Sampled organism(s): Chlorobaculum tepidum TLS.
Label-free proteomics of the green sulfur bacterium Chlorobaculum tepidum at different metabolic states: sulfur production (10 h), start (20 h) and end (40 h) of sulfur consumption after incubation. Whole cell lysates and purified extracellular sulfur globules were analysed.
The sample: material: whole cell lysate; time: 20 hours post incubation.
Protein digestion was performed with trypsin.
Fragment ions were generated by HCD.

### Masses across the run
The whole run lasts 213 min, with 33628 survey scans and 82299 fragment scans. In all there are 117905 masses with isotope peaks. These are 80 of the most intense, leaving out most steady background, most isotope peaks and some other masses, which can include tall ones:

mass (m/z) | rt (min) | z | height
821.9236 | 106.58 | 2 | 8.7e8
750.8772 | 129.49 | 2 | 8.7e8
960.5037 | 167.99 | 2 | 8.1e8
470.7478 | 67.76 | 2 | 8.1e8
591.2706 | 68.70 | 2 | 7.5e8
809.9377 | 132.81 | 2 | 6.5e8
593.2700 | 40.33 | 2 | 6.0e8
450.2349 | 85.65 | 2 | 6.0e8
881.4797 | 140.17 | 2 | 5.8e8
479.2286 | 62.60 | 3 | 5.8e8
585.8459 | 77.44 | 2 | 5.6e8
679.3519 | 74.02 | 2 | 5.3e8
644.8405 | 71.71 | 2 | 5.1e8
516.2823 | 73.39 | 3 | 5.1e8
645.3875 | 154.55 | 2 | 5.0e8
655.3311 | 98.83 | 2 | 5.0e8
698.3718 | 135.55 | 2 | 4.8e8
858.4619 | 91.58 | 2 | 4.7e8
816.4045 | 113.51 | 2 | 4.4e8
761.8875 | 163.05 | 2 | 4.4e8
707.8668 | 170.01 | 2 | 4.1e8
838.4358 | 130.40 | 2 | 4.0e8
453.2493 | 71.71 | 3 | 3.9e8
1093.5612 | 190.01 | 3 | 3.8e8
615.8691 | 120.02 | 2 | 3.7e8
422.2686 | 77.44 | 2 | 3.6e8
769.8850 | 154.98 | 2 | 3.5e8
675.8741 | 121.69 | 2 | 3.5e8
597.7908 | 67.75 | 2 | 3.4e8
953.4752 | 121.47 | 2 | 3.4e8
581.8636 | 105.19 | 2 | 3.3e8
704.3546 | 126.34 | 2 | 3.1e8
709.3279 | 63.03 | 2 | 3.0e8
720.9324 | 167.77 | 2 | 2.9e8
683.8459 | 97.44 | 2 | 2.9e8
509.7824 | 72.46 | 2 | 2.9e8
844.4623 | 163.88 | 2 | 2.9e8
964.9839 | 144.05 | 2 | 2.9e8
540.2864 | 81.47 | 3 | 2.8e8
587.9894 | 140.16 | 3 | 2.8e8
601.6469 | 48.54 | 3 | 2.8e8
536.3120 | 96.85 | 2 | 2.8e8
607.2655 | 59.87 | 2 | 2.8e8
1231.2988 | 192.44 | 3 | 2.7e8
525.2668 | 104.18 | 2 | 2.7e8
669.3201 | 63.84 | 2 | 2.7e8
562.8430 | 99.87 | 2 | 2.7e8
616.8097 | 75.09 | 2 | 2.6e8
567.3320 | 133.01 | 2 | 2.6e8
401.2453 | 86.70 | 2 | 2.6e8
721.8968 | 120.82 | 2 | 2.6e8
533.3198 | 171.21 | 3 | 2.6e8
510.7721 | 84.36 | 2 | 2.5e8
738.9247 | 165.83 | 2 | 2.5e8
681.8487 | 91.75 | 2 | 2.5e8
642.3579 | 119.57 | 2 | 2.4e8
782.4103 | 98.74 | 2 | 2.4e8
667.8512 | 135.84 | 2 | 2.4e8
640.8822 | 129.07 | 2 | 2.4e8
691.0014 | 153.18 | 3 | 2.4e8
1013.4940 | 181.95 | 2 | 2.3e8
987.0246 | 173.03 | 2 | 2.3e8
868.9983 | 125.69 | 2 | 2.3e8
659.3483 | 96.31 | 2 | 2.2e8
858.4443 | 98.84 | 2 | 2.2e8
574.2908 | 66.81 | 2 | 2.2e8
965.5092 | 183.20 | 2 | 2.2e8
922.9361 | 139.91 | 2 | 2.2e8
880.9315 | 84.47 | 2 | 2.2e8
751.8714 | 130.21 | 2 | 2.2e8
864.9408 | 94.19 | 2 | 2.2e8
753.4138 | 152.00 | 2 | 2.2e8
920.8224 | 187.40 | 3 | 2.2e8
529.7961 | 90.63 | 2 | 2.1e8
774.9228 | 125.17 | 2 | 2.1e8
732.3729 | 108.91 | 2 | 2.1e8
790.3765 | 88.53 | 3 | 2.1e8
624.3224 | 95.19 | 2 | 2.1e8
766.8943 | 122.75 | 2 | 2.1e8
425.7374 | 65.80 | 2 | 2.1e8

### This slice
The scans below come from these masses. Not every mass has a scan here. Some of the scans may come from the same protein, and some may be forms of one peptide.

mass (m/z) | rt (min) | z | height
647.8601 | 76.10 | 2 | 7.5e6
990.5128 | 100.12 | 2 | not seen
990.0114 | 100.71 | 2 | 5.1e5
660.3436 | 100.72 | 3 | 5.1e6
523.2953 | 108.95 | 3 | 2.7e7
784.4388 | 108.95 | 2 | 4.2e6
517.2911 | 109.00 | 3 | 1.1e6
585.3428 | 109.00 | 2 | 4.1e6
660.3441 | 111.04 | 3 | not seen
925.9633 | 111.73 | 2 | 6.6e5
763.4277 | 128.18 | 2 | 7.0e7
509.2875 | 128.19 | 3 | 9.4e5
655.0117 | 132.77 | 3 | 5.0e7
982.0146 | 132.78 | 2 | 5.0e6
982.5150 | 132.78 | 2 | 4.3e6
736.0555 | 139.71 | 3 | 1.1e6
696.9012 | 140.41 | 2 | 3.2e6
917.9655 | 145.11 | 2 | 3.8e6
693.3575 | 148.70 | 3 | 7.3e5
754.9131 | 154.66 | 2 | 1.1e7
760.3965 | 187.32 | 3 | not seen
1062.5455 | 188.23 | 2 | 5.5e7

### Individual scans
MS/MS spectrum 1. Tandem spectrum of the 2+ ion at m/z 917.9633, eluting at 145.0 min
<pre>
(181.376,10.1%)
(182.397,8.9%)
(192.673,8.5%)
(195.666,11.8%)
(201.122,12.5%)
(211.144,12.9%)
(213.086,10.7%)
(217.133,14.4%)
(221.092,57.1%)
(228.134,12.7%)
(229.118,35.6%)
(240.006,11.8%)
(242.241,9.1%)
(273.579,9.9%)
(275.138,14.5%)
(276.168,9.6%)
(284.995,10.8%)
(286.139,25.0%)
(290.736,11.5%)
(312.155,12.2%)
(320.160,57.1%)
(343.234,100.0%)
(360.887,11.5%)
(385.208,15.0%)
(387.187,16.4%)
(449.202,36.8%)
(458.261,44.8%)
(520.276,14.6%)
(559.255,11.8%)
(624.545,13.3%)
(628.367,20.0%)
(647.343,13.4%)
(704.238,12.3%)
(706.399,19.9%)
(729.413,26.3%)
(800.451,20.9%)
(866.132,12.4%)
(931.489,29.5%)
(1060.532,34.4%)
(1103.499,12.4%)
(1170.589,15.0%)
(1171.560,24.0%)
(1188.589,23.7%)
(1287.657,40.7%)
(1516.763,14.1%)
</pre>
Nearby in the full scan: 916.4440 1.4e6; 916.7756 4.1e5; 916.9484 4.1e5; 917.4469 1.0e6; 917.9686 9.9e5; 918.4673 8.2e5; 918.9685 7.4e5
Peak assignments:
201.122: internal-VE-CO
213.086: internal-DP
221.092: b2
228.134: internal-VQ
229.118: internal-VE
286.139: internal-GVE
312.155: internal-DPV
320.160: b3
343.234: y3
385.208: internal-GVEV
387.187: internal-TGID
449.202: b4
458.261: y4
628.367: y6
647.343: b6
729.413: y7
800.451: y8
931.489: y9
1060.532: y10
1170.589: y11-H2O
1171.560: y11-NH3
1188.589: y11
1287.657: y12
Candidates:
#1 YGVEVVQEMATGIDPVK (0.99)
Protein: Sulfide dehydrogenase, flavoprotein subunit (fccB-1, Q8KDN1)

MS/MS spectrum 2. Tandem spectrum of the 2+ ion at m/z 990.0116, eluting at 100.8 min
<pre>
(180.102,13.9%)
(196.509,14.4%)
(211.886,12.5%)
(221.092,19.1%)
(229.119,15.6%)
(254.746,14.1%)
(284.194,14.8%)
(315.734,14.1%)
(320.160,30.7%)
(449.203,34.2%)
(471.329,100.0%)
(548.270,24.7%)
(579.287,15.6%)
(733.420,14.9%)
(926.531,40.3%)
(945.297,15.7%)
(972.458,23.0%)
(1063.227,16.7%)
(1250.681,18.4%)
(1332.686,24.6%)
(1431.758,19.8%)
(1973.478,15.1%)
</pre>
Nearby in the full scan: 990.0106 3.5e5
Relative to scan 1, the neutral mass is about 144.10 Da heavier. Shared peaks include that scan's b2, b3 and b4. Moved by the same mass: that scan's y11 to 1332.686 (y12 here), y12 to 1431.758 (y13 here).
Peak assignments:
221.092: b2
229.119: internal-VE
320.160: b3
449.203: b4
471.329: y4
548.270: b5
1332.686: y12
1431.758: y13
Candidates:
#1 YGVEVVQEM(ox)ATGIDPVKK (0.90)
Protein: Sulfide dehydrogenase, flavoprotein subunit (fccB-1, Q8KDN1)

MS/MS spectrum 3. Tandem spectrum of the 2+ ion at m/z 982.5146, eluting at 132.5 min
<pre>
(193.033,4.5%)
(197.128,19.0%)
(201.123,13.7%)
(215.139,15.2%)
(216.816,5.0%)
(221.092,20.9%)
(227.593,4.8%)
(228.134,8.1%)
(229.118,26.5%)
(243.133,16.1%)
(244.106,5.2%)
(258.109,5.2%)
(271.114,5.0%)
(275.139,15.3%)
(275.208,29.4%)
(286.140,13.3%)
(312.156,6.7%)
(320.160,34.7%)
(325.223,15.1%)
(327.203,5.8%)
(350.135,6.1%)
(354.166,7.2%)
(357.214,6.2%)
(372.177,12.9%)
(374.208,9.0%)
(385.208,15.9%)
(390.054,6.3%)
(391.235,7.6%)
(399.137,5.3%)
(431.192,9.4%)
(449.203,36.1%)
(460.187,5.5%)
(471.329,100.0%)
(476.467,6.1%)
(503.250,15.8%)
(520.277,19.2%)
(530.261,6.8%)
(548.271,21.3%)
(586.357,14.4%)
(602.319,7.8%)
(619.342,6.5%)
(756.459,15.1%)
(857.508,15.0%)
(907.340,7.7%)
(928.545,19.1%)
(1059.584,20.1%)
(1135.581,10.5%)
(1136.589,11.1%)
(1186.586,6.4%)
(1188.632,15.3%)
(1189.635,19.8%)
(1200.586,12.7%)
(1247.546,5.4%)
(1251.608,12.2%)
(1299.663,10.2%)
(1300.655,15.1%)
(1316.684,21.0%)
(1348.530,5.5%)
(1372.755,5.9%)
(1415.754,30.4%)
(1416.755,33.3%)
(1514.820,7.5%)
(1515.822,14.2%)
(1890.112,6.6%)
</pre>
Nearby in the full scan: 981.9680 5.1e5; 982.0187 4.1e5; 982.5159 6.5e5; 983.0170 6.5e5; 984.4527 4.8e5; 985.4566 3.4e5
Peak assignments:
197.128: internal-PV
201.123: internal-VE-CO
221.092: b2
228.134: internal-VQ
229.118: internal-VE
258.109: internal-QE
275.208: y2
286.140: internal-GVE
312.156: internal-DPV
320.160: b3
325.223: internal-PVK
327.203: internal-VVQ
385.208: internal-GVEV
431.192: b4-H2O
449.203: b4
460.187: internal-QEMA
471.329: y4
520.277: a5
530.261: b5-H2O
548.271: b5
586.357: y5
756.459: y7
857.508: y8
928.545: y9
1059.584: y10
1188.632: y11
1189.635: y11 13C
1299.663: y12-NH3
1316.684: y12
1415.754: y13
1416.755: y13 13C
1514.820: y14
1515.822: y14 13C
Candidates:
#1 YGVEVVQEMATGIDPVKK as its M+1 isotope (0.99)
Protein: Sulfide dehydrogenase, flavoprotein subunit (fccB-1, Q8KDN1)

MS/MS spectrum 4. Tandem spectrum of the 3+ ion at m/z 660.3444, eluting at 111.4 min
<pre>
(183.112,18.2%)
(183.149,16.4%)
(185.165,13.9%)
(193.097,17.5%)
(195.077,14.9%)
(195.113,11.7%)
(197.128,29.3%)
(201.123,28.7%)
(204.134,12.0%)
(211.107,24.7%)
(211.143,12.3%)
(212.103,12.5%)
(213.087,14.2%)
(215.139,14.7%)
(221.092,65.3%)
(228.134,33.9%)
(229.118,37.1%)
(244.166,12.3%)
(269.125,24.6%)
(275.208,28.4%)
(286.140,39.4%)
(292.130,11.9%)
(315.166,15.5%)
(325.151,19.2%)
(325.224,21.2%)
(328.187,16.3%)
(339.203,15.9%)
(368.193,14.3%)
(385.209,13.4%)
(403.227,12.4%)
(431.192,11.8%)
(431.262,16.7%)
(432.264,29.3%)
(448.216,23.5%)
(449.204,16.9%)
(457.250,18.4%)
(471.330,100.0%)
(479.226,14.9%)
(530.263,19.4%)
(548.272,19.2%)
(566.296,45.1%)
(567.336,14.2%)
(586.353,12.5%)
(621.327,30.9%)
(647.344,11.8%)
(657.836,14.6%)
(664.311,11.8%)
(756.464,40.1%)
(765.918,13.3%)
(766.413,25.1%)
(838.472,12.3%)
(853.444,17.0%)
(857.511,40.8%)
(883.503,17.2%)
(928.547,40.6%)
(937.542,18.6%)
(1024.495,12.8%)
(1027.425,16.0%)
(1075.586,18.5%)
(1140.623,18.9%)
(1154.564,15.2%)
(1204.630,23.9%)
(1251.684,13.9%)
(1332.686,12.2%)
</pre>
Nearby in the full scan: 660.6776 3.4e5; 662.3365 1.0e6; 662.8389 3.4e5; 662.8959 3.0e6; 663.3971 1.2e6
Same neutral mass as scan 2, in a different charge state, but 11 min later. Shared peaks include that scan's b2, b4, b5, y4 and y12.
Peak assignments:
193.097: a2
221.092: b2
275.208: y2
286.140: internal-GVE
325.224: internal-PVK
328.187: internal-VEV
385.209: internal-GVEV
431.192: b4-H2O
449.204: b4
471.330: y4
530.263: b5-H2O
548.272: b5
586.353: y5
647.344: b6
657.836: y12-H2O 2+
756.464: y7
765.918: y14 2+
857.511: y8
928.547: y9
1075.586: y10
1140.623: y11-CH4SO
1204.630: y11
1332.686: y12
Candidates:
#1 YGVEVVQEM(ox)ATGIDPVKK (0.99)
Protein: Sulfide dehydrogenase, flavoprotein subunit (fccB-1, Q8KDN1)

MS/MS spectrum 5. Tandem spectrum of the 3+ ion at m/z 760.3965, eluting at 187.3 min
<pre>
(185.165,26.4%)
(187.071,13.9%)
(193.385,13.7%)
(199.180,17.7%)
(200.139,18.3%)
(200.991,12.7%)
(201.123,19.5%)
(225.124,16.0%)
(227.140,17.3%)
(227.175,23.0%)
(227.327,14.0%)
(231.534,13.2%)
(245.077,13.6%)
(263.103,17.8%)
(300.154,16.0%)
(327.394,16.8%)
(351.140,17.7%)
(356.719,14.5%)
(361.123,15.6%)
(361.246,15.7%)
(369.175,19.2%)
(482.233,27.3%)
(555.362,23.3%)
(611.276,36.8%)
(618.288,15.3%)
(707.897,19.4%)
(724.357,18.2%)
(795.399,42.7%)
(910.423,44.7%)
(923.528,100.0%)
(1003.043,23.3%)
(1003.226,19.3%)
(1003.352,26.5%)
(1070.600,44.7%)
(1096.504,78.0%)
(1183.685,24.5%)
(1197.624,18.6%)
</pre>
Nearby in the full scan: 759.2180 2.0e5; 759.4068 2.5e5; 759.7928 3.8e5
Peak assignments:
187.071: internal-DA
263.103: internal-DF
300.154: internal-DAI
369.175: internal-PGVD
482.233: y4
555.362: b5
611.276: y5
724.357: y6
795.399: y7
910.423: y8
923.528: b9
1070.600: b10
1096.504: y9
1183.685: b11
Candidates:
#1 RLVVSPGVDFIWDAIEGYSR (0.90)
Protein: Sulfide dehydrogenase, flavoprotein subunit (fccB-1, Q8KDN1)

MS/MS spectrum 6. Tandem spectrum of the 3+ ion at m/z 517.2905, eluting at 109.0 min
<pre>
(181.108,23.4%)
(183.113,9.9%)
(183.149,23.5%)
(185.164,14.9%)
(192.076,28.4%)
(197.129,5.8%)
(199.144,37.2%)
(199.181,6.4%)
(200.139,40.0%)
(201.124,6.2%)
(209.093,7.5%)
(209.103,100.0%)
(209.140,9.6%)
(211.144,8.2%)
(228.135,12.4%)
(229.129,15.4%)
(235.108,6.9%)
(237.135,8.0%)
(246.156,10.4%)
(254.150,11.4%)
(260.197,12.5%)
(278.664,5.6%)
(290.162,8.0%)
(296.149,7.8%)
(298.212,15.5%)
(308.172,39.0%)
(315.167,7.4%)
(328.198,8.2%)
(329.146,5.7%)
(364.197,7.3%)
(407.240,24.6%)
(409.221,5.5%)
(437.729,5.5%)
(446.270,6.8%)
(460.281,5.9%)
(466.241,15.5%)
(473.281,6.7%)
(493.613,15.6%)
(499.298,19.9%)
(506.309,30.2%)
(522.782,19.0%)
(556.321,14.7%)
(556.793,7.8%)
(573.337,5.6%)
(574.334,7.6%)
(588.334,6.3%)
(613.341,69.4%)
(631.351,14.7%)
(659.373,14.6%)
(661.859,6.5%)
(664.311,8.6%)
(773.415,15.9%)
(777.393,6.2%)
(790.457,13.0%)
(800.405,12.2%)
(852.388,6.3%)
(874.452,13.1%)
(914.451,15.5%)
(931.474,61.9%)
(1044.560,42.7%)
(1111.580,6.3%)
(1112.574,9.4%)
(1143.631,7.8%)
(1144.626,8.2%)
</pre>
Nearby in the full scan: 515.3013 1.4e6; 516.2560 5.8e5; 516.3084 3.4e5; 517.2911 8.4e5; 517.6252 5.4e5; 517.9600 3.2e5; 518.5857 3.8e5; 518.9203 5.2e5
Peak assignments: -
Candidates: no confident match

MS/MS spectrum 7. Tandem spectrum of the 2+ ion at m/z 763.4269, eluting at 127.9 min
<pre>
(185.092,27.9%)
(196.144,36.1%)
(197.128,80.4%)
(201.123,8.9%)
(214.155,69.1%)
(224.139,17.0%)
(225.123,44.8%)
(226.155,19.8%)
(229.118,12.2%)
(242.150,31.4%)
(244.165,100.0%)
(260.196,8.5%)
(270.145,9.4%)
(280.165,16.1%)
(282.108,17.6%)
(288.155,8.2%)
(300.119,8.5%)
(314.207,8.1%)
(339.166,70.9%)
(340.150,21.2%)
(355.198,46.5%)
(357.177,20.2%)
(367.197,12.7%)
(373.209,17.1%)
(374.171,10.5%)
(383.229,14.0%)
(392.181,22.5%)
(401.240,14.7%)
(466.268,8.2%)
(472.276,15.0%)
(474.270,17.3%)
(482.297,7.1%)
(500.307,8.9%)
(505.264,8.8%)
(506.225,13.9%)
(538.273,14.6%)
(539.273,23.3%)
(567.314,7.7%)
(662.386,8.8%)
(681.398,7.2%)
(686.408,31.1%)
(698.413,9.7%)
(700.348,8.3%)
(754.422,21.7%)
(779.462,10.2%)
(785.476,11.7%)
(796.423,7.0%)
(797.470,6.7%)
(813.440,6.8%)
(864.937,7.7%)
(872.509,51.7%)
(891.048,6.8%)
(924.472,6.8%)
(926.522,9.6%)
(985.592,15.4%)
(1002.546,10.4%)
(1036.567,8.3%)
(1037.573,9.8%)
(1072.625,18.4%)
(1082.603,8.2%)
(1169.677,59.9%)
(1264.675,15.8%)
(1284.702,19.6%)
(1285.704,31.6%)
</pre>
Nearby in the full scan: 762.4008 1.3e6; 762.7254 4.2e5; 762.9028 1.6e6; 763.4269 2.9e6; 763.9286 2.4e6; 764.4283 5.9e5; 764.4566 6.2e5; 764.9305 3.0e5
Peak assignments:
185.092: internal-PS
201.123: internal-SI
214.155: a2
224.139: b2-H2O
225.123: b2-NH3
226.155: y2-H2O
229.118: internal-LD
242.150: b2
244.165: y2
270.145: internal-SIS-H2O
282.108: internal-DPS-H2O
288.155: internal-SIS
300.119: internal-DPS
314.207: internal-VTL
339.166: b3-H2O
340.150: b3-NH3
355.198: y3-H2O
357.177: b3
373.209: y3
401.240: internal-ISVT
472.276: y4
686.408: y6
754.422: parent-H2O 2+
785.476: y7
872.509: y8
924.472: b9-NH3
985.592: y9
1036.567: b10-H2O
1037.573: b10-H2O 13C
1072.625: y10
1169.677: y11
1264.675: b12-H2O
1284.702: y12
Candidates:
#1 QLDPSISVTLVEPK (0.99)
Protein: Sulfide dehydrogenase, flavoprotein subunit (fccB-1, Q8KDN1)

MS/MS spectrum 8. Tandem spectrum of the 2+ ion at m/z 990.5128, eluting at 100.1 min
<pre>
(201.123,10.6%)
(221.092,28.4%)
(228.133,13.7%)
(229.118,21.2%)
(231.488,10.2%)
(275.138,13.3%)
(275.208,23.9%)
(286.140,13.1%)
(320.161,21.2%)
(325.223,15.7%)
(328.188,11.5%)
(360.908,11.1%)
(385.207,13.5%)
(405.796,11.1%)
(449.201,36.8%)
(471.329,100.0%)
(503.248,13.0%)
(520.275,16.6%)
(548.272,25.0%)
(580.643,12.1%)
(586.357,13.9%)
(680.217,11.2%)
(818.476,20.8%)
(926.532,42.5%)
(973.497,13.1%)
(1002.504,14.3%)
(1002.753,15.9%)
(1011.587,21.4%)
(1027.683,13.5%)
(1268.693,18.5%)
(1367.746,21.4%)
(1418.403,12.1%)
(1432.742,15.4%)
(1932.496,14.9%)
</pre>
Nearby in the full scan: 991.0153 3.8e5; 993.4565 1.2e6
Peak assignments:
221.092: b2
275.208: y2
286.140: internal-GVE
320.161: b3
325.223: internal-PVK
328.188: internal-VEV
385.207: internal-GVEV
449.201: b4
471.329: y4
520.275: a5
548.272: b5
586.357: y5
1011.587: y10-CH4SO
1268.693: y12-CH4SO
1367.746: y13-CH4SO
Candidates:
#1 YGVEVVQEM(ox)ATGIDPVKK as its M+1 isotope (0.90)
Protein: Sulfide dehydrogenase, flavoprotein subunit (fccB-1, Q8KDN1)

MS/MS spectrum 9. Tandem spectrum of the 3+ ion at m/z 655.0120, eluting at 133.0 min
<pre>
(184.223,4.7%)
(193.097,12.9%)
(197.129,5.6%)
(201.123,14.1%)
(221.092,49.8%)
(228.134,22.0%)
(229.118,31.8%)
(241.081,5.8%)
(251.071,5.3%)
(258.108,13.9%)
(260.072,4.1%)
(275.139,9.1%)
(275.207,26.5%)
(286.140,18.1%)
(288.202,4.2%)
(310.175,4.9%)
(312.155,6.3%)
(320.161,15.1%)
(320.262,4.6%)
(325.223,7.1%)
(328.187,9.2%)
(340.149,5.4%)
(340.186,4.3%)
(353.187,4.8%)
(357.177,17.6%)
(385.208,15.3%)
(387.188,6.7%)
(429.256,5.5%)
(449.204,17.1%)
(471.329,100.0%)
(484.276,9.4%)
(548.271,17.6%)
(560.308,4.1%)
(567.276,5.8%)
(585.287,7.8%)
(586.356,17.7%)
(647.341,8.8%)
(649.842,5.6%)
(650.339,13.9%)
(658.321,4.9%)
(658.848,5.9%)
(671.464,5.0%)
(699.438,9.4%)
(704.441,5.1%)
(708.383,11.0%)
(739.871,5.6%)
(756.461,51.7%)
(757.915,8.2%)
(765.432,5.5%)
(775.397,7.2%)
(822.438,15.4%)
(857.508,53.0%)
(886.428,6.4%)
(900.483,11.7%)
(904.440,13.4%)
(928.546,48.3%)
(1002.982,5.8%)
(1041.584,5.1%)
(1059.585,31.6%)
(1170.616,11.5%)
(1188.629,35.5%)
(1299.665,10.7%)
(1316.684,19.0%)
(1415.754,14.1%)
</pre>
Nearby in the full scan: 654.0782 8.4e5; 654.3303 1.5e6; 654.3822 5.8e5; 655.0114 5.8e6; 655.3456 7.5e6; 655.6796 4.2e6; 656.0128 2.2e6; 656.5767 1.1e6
Relative to scan 2, this peptide measures about 15.99 Da lighter. Recurring here: that scan's b2, b3, b4, b5 and y4. Moved by the same mass: scan 2's y12 to 1316.684, y13 to 1415.754.
Peak assignments:
193.097: a2
197.129: internal-PV
201.123: internal-VE-CO
221.092: b2
228.134: internal-VQ
229.118: internal-VE
258.108: internal-QE
275.207: y2
286.140: internal-GVE
310.175: internal-VEV-H2O
312.155: internal-DPV
320.161: b3
325.223: internal-PVK
328.187: internal-VEV
357.177: internal-VQE
385.208: internal-GVEV
387.188: internal-TGID
429.256: y8 2+
449.204: b4
471.329: y4
548.271: b5
586.356: y5
647.341: b6
649.842: y12-H2O 2+
650.339: y12-NH3 2+
658.848: y12 2+
699.438: y6
708.383: y13 2+
756.461: y7
757.915: y14 2+
775.397: b7
822.438: y15 2+
857.508: y8
886.428: b8-H2O
900.483: y17 2+
904.440: b8
928.546: y9
1041.584: y10-H2O
1059.585: y10
1170.616: y11-H2O
1188.629: y11
1299.665: y12-NH3
1316.684: y12
1415.754: y13
Candidates:
#1 YGVEVVQEMATGIDPVKK (0.99)
Protein: Sulfide dehydrogenase, flavoprotein subunit (fccB-1, Q8KDN1)

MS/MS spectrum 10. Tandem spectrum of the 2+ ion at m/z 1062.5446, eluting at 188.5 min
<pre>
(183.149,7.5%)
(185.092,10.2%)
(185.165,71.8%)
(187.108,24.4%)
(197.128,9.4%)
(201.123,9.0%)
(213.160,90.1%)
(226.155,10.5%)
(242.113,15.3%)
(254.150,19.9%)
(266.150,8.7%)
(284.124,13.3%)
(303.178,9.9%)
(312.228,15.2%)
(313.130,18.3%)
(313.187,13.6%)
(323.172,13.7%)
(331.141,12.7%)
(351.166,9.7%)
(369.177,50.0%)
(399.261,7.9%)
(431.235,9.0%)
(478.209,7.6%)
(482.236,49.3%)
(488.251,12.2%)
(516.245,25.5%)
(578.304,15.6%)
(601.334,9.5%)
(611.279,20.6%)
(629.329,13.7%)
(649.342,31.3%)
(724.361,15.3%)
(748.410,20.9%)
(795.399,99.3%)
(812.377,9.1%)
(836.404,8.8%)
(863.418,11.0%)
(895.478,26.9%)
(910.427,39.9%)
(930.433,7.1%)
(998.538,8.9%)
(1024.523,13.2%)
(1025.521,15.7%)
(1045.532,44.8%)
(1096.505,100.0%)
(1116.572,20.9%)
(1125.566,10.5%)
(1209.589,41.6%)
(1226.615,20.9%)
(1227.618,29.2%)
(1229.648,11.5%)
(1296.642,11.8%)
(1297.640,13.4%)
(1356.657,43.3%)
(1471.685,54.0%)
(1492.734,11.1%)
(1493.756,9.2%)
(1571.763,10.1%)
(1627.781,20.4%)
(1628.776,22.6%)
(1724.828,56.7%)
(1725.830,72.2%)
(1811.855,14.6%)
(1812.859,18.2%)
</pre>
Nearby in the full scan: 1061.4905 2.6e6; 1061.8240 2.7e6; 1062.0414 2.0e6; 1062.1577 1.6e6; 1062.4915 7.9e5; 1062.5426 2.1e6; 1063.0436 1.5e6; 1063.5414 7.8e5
Peak assignments:
185.092: internal-SP
185.165: a2
187.108: internal-VS
213.160: b2
242.113: internal-SPG
254.150: internal-PGV
312.228: b3
369.177: internal-PGVD
399.261: b4
482.236: y4
516.245: internal-PGVDF
611.279: y5
629.329: internal-PGVDFI
724.361: y6
795.399: y7
910.427: y8
1096.505: y9
1209.589: y10
1356.657: y11
1471.685: y12
1627.781: y14
1628.776: y14 13C
1724.828: y15
1725.830: y15 13C
1811.855: y16
1812.859: y16 13C
Candidates:
#1 LVVSPGVDFIWDAIEGYSR as its M+1 isotope (0.99)
Protein: Sulfide dehydrogenase, flavoprotein subunit (fccB-1, Q8KDN1)

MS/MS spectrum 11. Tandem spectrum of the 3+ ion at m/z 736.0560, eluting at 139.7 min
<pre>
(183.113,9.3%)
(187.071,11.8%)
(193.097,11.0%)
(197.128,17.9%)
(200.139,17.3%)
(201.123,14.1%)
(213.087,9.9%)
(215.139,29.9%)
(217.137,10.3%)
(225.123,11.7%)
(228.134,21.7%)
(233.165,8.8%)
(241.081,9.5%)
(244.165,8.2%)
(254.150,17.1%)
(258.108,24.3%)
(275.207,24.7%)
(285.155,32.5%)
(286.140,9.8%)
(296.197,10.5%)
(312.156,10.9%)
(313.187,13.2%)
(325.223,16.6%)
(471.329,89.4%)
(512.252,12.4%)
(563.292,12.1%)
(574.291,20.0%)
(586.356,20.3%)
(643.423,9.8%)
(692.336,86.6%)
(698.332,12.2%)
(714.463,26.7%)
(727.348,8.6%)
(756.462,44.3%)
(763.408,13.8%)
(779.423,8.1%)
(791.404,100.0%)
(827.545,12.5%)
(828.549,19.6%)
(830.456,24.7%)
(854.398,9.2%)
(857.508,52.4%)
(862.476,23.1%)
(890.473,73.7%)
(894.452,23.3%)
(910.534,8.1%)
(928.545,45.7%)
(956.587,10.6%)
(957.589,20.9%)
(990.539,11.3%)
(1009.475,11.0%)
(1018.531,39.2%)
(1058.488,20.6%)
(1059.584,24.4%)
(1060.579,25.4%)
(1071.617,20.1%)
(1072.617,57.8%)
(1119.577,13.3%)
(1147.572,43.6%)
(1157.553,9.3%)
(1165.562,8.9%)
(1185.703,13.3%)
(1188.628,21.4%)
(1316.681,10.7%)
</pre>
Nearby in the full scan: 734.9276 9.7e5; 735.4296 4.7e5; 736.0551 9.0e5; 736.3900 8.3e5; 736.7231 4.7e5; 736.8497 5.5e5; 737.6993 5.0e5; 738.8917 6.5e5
Relative to scan 9, the neutral mass is about 243.13 Da heavier. The peaks in common include that scan's y4, y5, y7, y8, y9, y10, y11 and y12. Moved by the same mass: scan 9's b3 to 563.292 (b5 here), b4 to 692.336 (b6 here), b5 to 791.404 (b7 here), b6 to 890.473 (b8 here), b7 to 1018.531 (b9 here).
Peak assignments:
197.128: internal-PV
200.139: internal-VQ-CO
213.087: internal-DP
228.134: internal-VQ
258.108: internal-QE
275.207: y2
286.140: internal-GVE
312.156: internal-DPV
325.223: internal-PVK
471.329: y4
563.292: b5
574.291: b10 2+
586.356: y5
692.336: b6
756.462: y7
763.408: a7
791.404: b7
857.508: y8
862.476: a8
890.473: b8
910.534: y9-H2O
928.545: y9
990.539: a9
1018.531: b9
1059.584: y10
1060.579: y10 13C
1119.577: a10
1147.572: b10
1188.628: y11
1316.681: y12
Candidates:
#1 SRYGVEVVQEMATGIDPVKK (0.99)
Protein: Sulfide dehydrogenase, flavoprotein subunit (fccB-1, Q8KDN1)

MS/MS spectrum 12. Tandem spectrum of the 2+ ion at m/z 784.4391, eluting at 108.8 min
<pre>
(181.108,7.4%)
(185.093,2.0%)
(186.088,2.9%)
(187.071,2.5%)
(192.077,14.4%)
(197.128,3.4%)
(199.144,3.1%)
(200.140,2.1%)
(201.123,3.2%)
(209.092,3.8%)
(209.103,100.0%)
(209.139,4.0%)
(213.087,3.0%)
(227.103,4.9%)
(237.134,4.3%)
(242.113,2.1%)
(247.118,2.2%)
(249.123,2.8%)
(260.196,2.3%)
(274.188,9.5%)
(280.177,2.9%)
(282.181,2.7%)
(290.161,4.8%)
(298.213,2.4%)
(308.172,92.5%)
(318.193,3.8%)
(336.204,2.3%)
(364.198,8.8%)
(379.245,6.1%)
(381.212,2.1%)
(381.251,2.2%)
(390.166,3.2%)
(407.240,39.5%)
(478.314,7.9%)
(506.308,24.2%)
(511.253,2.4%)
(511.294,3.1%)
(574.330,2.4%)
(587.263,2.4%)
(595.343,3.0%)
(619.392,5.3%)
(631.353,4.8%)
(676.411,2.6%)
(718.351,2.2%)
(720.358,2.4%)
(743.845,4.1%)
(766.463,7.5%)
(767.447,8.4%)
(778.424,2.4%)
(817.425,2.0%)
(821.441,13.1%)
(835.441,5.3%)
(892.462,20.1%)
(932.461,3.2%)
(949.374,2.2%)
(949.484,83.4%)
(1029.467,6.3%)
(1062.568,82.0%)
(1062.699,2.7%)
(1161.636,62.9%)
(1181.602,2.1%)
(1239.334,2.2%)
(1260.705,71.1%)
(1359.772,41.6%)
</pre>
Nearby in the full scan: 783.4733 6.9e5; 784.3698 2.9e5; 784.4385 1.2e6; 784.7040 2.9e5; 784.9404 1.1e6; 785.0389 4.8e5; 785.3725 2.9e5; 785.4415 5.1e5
Peak assignments:
181.108: a2
186.088: internal-GGA
199.144: internal-VV
201.123: internal-TV
209.103: b2
209.139: internal-HV-CO
237.134: internal-HV
280.177: a3
290.161: b3-H2O
298.213: internal-VVV
308.172: b3
336.204: internal-HVV
379.245: a4
407.240: b4
478.314: a5
506.308: b5
574.330: y6
619.392: b6
631.353: y7
676.411: b7
778.424: y8
817.425: y9-H2O
835.441: y9
892.462: y10
932.461: y11-NH3
949.484: y11
1062.568: y12
1161.636: y13
1260.705: y14
1359.772: y15
Candidates:
#1 AHVVVIGGGFGGATVAR (0.99)
Protein: Sulfide dehydrogenase, flavoprotein subunit (fccB-1, Q8KDN1)

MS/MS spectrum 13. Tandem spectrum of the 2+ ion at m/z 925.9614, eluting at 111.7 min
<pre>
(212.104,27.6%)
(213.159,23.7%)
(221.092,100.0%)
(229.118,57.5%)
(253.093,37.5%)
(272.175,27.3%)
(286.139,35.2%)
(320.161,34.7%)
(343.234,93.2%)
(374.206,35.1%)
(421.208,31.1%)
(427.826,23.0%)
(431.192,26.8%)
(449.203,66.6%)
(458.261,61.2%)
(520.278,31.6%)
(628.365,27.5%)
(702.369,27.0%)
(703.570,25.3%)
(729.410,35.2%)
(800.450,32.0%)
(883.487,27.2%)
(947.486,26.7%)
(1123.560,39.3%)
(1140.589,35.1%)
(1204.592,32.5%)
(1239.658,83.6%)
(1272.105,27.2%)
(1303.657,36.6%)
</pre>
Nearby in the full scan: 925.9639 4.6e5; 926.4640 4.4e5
Compared with scan 1, the neutral mass is about 16.00 Da heavier. Recurring here: scan 1's b2, b3, b4, y3, y4, y6, y7 and y8. Shifted by that mass: scan 1's y9 to 947.486, y11 to 1204.592, y12 to 1303.657.
Peak assignments:
221.092: b2
229.118: internal-VE
286.139: internal-GVE
320.161: b3
343.234: y3
421.208: a4
431.192: b4-H2O
449.203: b4
458.261: y4
628.365: y6
729.410: y7
800.450: y8
883.487: y9-CH4SO
947.486: y9
1140.589: y11-CH4SO
1204.592: y11
1239.658: y12-CH4SO
1303.657: y12
Candidates:
#1 YGVEVVQEM(ox)ATGIDPVK (0.99)
Protein: Sulfide dehydrogenase, flavoprotein subunit (fccB-1, Q8KDN1)

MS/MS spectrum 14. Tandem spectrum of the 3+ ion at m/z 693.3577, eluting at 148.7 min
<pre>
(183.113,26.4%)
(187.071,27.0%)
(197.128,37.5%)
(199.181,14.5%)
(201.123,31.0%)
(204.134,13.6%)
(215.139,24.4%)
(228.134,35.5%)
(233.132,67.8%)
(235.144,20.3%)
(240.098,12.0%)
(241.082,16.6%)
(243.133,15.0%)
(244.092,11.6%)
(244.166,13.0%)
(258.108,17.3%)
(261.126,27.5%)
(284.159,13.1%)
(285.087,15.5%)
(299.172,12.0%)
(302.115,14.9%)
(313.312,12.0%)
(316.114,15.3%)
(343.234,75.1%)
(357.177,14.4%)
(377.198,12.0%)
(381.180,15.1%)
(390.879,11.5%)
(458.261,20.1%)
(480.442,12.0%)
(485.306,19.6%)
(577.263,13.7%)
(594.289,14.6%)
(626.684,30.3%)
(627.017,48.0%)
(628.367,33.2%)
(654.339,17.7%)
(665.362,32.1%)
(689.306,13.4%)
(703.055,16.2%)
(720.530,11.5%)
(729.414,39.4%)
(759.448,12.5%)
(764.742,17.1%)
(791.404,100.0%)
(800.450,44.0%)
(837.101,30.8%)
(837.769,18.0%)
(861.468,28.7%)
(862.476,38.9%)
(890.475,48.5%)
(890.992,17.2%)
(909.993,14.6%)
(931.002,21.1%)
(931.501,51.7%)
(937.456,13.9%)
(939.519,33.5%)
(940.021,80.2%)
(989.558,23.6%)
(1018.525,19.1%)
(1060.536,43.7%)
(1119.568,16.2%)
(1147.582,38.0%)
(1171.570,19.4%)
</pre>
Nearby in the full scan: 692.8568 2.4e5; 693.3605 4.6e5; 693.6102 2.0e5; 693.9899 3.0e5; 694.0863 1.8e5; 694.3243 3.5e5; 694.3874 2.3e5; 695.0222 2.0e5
Compared with scan 11, the neutral mass is about 128.09 Da lighter. Recurring here: scan 11's b7, b8, b9 and b10. Shifted by that mass: that scan's y4 to 343.234 (y3 here), y5 to 458.261 (y4 here), y7 to 628.367 (y6 here), y8 to 729.414 (y7 here), y9 to 800.450 (y8 here).
Peak assignments:
343.234: y3
357.177: internal-VQE
458.261: y4
628.367: y6
729.414: y7
791.404: b7
800.450: y8
862.476: a8
890.475: b8
1018.525: b9
1060.536: y10
1147.582: b10
1171.570: y11-NH3
Candidates:
#1 SRYGVEVVQEMATGIDPVK (0.99)
Protein: Sulfide dehydrogenase, flavoprotein subunit (fccB-1, Q8KDN1)

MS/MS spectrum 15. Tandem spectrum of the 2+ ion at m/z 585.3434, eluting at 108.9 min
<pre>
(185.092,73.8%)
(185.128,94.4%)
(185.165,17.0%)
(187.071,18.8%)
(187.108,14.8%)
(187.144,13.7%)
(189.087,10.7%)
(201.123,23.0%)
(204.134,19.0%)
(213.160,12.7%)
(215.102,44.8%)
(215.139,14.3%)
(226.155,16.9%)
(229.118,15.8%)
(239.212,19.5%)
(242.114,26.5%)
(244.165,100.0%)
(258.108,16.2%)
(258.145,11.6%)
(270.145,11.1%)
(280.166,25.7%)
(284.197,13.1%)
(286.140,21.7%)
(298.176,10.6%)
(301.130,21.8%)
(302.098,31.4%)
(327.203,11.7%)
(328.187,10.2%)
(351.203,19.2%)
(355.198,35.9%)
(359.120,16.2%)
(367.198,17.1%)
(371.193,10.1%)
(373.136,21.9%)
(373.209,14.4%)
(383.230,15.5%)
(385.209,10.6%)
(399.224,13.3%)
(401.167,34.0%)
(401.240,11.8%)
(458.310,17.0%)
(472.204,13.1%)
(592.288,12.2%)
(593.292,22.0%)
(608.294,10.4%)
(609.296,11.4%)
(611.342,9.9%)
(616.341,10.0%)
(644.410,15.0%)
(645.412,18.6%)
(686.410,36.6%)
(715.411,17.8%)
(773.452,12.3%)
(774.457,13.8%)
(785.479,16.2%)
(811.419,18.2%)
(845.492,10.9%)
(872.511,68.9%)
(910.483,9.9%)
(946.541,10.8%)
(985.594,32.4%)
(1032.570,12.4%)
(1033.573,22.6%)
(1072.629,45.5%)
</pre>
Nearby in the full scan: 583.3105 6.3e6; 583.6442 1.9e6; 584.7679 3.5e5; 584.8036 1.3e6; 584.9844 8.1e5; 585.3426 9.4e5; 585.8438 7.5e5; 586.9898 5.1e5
Against scan 7, the neutral mass is about 356.17 Da lighter. Shared peaks include scan 7's y2, y3, y6, y7, y8, y9 and y10.
Peak assignments:
185.092: b2
226.155: y2-H2O
244.165: y2
280.166: b3-H2O
298.176: b3
355.198: y3-H2O
367.198: b4-H2O
373.209: y3
385.209: b4
401.240: internal-ISVT
686.410: y6
785.479: y7
872.511: y8
985.594: y9
1072.629: y10
Candidates:
#1 PSISVTLVEPK (0.99)
Protein: Sulfide dehydrogenase, flavoprotein subunit (fccB-1, Q8KDN1)

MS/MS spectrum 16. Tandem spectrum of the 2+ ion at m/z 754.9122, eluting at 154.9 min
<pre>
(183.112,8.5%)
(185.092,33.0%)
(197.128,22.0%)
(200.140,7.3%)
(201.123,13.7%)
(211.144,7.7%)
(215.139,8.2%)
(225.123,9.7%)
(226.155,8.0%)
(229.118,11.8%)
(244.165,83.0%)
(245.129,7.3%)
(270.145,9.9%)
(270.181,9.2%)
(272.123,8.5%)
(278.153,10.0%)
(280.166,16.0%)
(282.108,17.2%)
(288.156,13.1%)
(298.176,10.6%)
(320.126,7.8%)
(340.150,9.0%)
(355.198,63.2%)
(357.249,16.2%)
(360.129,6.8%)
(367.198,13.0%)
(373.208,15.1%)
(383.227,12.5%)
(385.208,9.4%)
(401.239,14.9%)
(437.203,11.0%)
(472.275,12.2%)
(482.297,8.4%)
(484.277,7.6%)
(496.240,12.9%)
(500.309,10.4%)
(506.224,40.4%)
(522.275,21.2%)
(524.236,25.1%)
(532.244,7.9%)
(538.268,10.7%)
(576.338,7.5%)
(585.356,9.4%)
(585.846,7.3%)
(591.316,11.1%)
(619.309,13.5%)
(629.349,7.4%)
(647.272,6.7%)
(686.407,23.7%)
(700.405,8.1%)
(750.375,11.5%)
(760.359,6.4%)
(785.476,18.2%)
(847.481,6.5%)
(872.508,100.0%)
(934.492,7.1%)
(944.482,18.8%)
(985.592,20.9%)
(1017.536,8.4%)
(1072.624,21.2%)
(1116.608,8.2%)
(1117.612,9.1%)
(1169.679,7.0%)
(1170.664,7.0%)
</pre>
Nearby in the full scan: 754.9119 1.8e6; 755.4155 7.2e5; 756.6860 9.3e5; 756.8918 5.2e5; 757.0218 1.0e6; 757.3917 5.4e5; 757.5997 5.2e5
Compared with scan 7, the neutral mass is about 17.03 Da lighter. Shared peaks include scan 7's y3, y4, y6, y7, y8, y9, y10 and y11. Moved by the same mass: that scan's b2 to 225.123, b3 to 340.150.
Peak assignments:
183.112: internal-SI-H2O
185.092: internal-PS
197.128: a2
201.123: internal-SI
215.139: internal-TL
225.123: b2
226.155: y2-H2O
229.118: internal-LD
244.165: y2
270.145: internal-SIS-H2O
280.166: internal-PSI-H2O
288.156: internal-SIS
298.176: internal-PSI
340.150: b3
355.198: y3-H2O
373.208: y3
385.208: internal-PSIS
401.239: internal-ISVT
437.203: b4
472.275: y4
484.277: internal-PSISV
496.240: a5
506.224: b5-H2O
524.236: b5
576.338: y11-H2O 2+
585.356: y5
619.309: b6-H2O
686.407: y6
785.476: y7
872.508: y8
985.592: y9
1072.624: y10
1169.679: y11
Candidates:
#1 (pyro)-QLDPSISVTLVEPK (0.99)
Protein: Sulfide dehydrogenase, flavoprotein subunit (fccB-1, Q8KDN1)

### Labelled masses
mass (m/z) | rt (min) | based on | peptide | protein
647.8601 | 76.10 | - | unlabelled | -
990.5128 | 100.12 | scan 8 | YGVEVVQEM(ox)ATGIDPVKK as its M+1 isotope | fccB-1
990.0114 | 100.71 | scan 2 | YGVEVVQEM(ox)ATGIDPVKK | fccB-1
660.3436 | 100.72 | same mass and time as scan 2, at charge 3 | YGVEVVQEM(ox)ATGIDPVKK | fccB-1
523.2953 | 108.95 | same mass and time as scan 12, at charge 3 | AHVVVIGGGFGGATVAR | fccB-1
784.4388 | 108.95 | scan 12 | AHVVVIGGGFGGATVAR | fccB-1
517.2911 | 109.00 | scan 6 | unlabelled | -
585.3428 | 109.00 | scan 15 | PSISVTLVEPK | fccB-1
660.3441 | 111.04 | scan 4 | YGVEVVQEM(ox)ATGIDPVKK | fccB-1
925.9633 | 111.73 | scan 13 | YGVEVVQEM(ox)ATGIDPVK | fccB-1
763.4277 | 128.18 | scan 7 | QLDPSISVTLVEPK | fccB-1
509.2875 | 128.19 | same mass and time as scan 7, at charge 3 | QLDPSISVTLVEPK | fccB-1
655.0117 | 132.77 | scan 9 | YGVEVVQEMATGIDPVKK | fccB-1
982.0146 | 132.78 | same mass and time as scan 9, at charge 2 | YGVEVVQEMATGIDPVKK | fccB-1
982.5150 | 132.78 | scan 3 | YGVEVVQEMATGIDPVKK as its M+1 isotope | fccB-1
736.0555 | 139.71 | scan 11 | SRYGVEVVQEMATGIDPVKK | fccB-1
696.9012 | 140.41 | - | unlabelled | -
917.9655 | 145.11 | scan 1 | YGVEVVQEMATGIDPVK | fccB-1
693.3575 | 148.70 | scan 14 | SRYGVEVVQEMATGIDPVK | fccB-1
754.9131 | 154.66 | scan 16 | (pyro)-QLDPSISVTLVEPK | fccB-1
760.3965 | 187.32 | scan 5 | RLVVSPGVDFIWDAIEGYSR | fccB-1
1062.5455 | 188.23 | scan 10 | LVVSPGVDFIWDAIEGYSR as its M+1 isotope | fccB-1

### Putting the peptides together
- Scans 1, 2, 3, 4, 5, 7, 8, 9, 10, 11, 12, 13, 14, 15 and 16: 9 peptides of Sulfide dehydrogenase, flavoprotein subunit (fccB-1, Q8KDN1). These scans cover residues 37-53, 57-70, 101-120 and 134-153 of its 430 residues.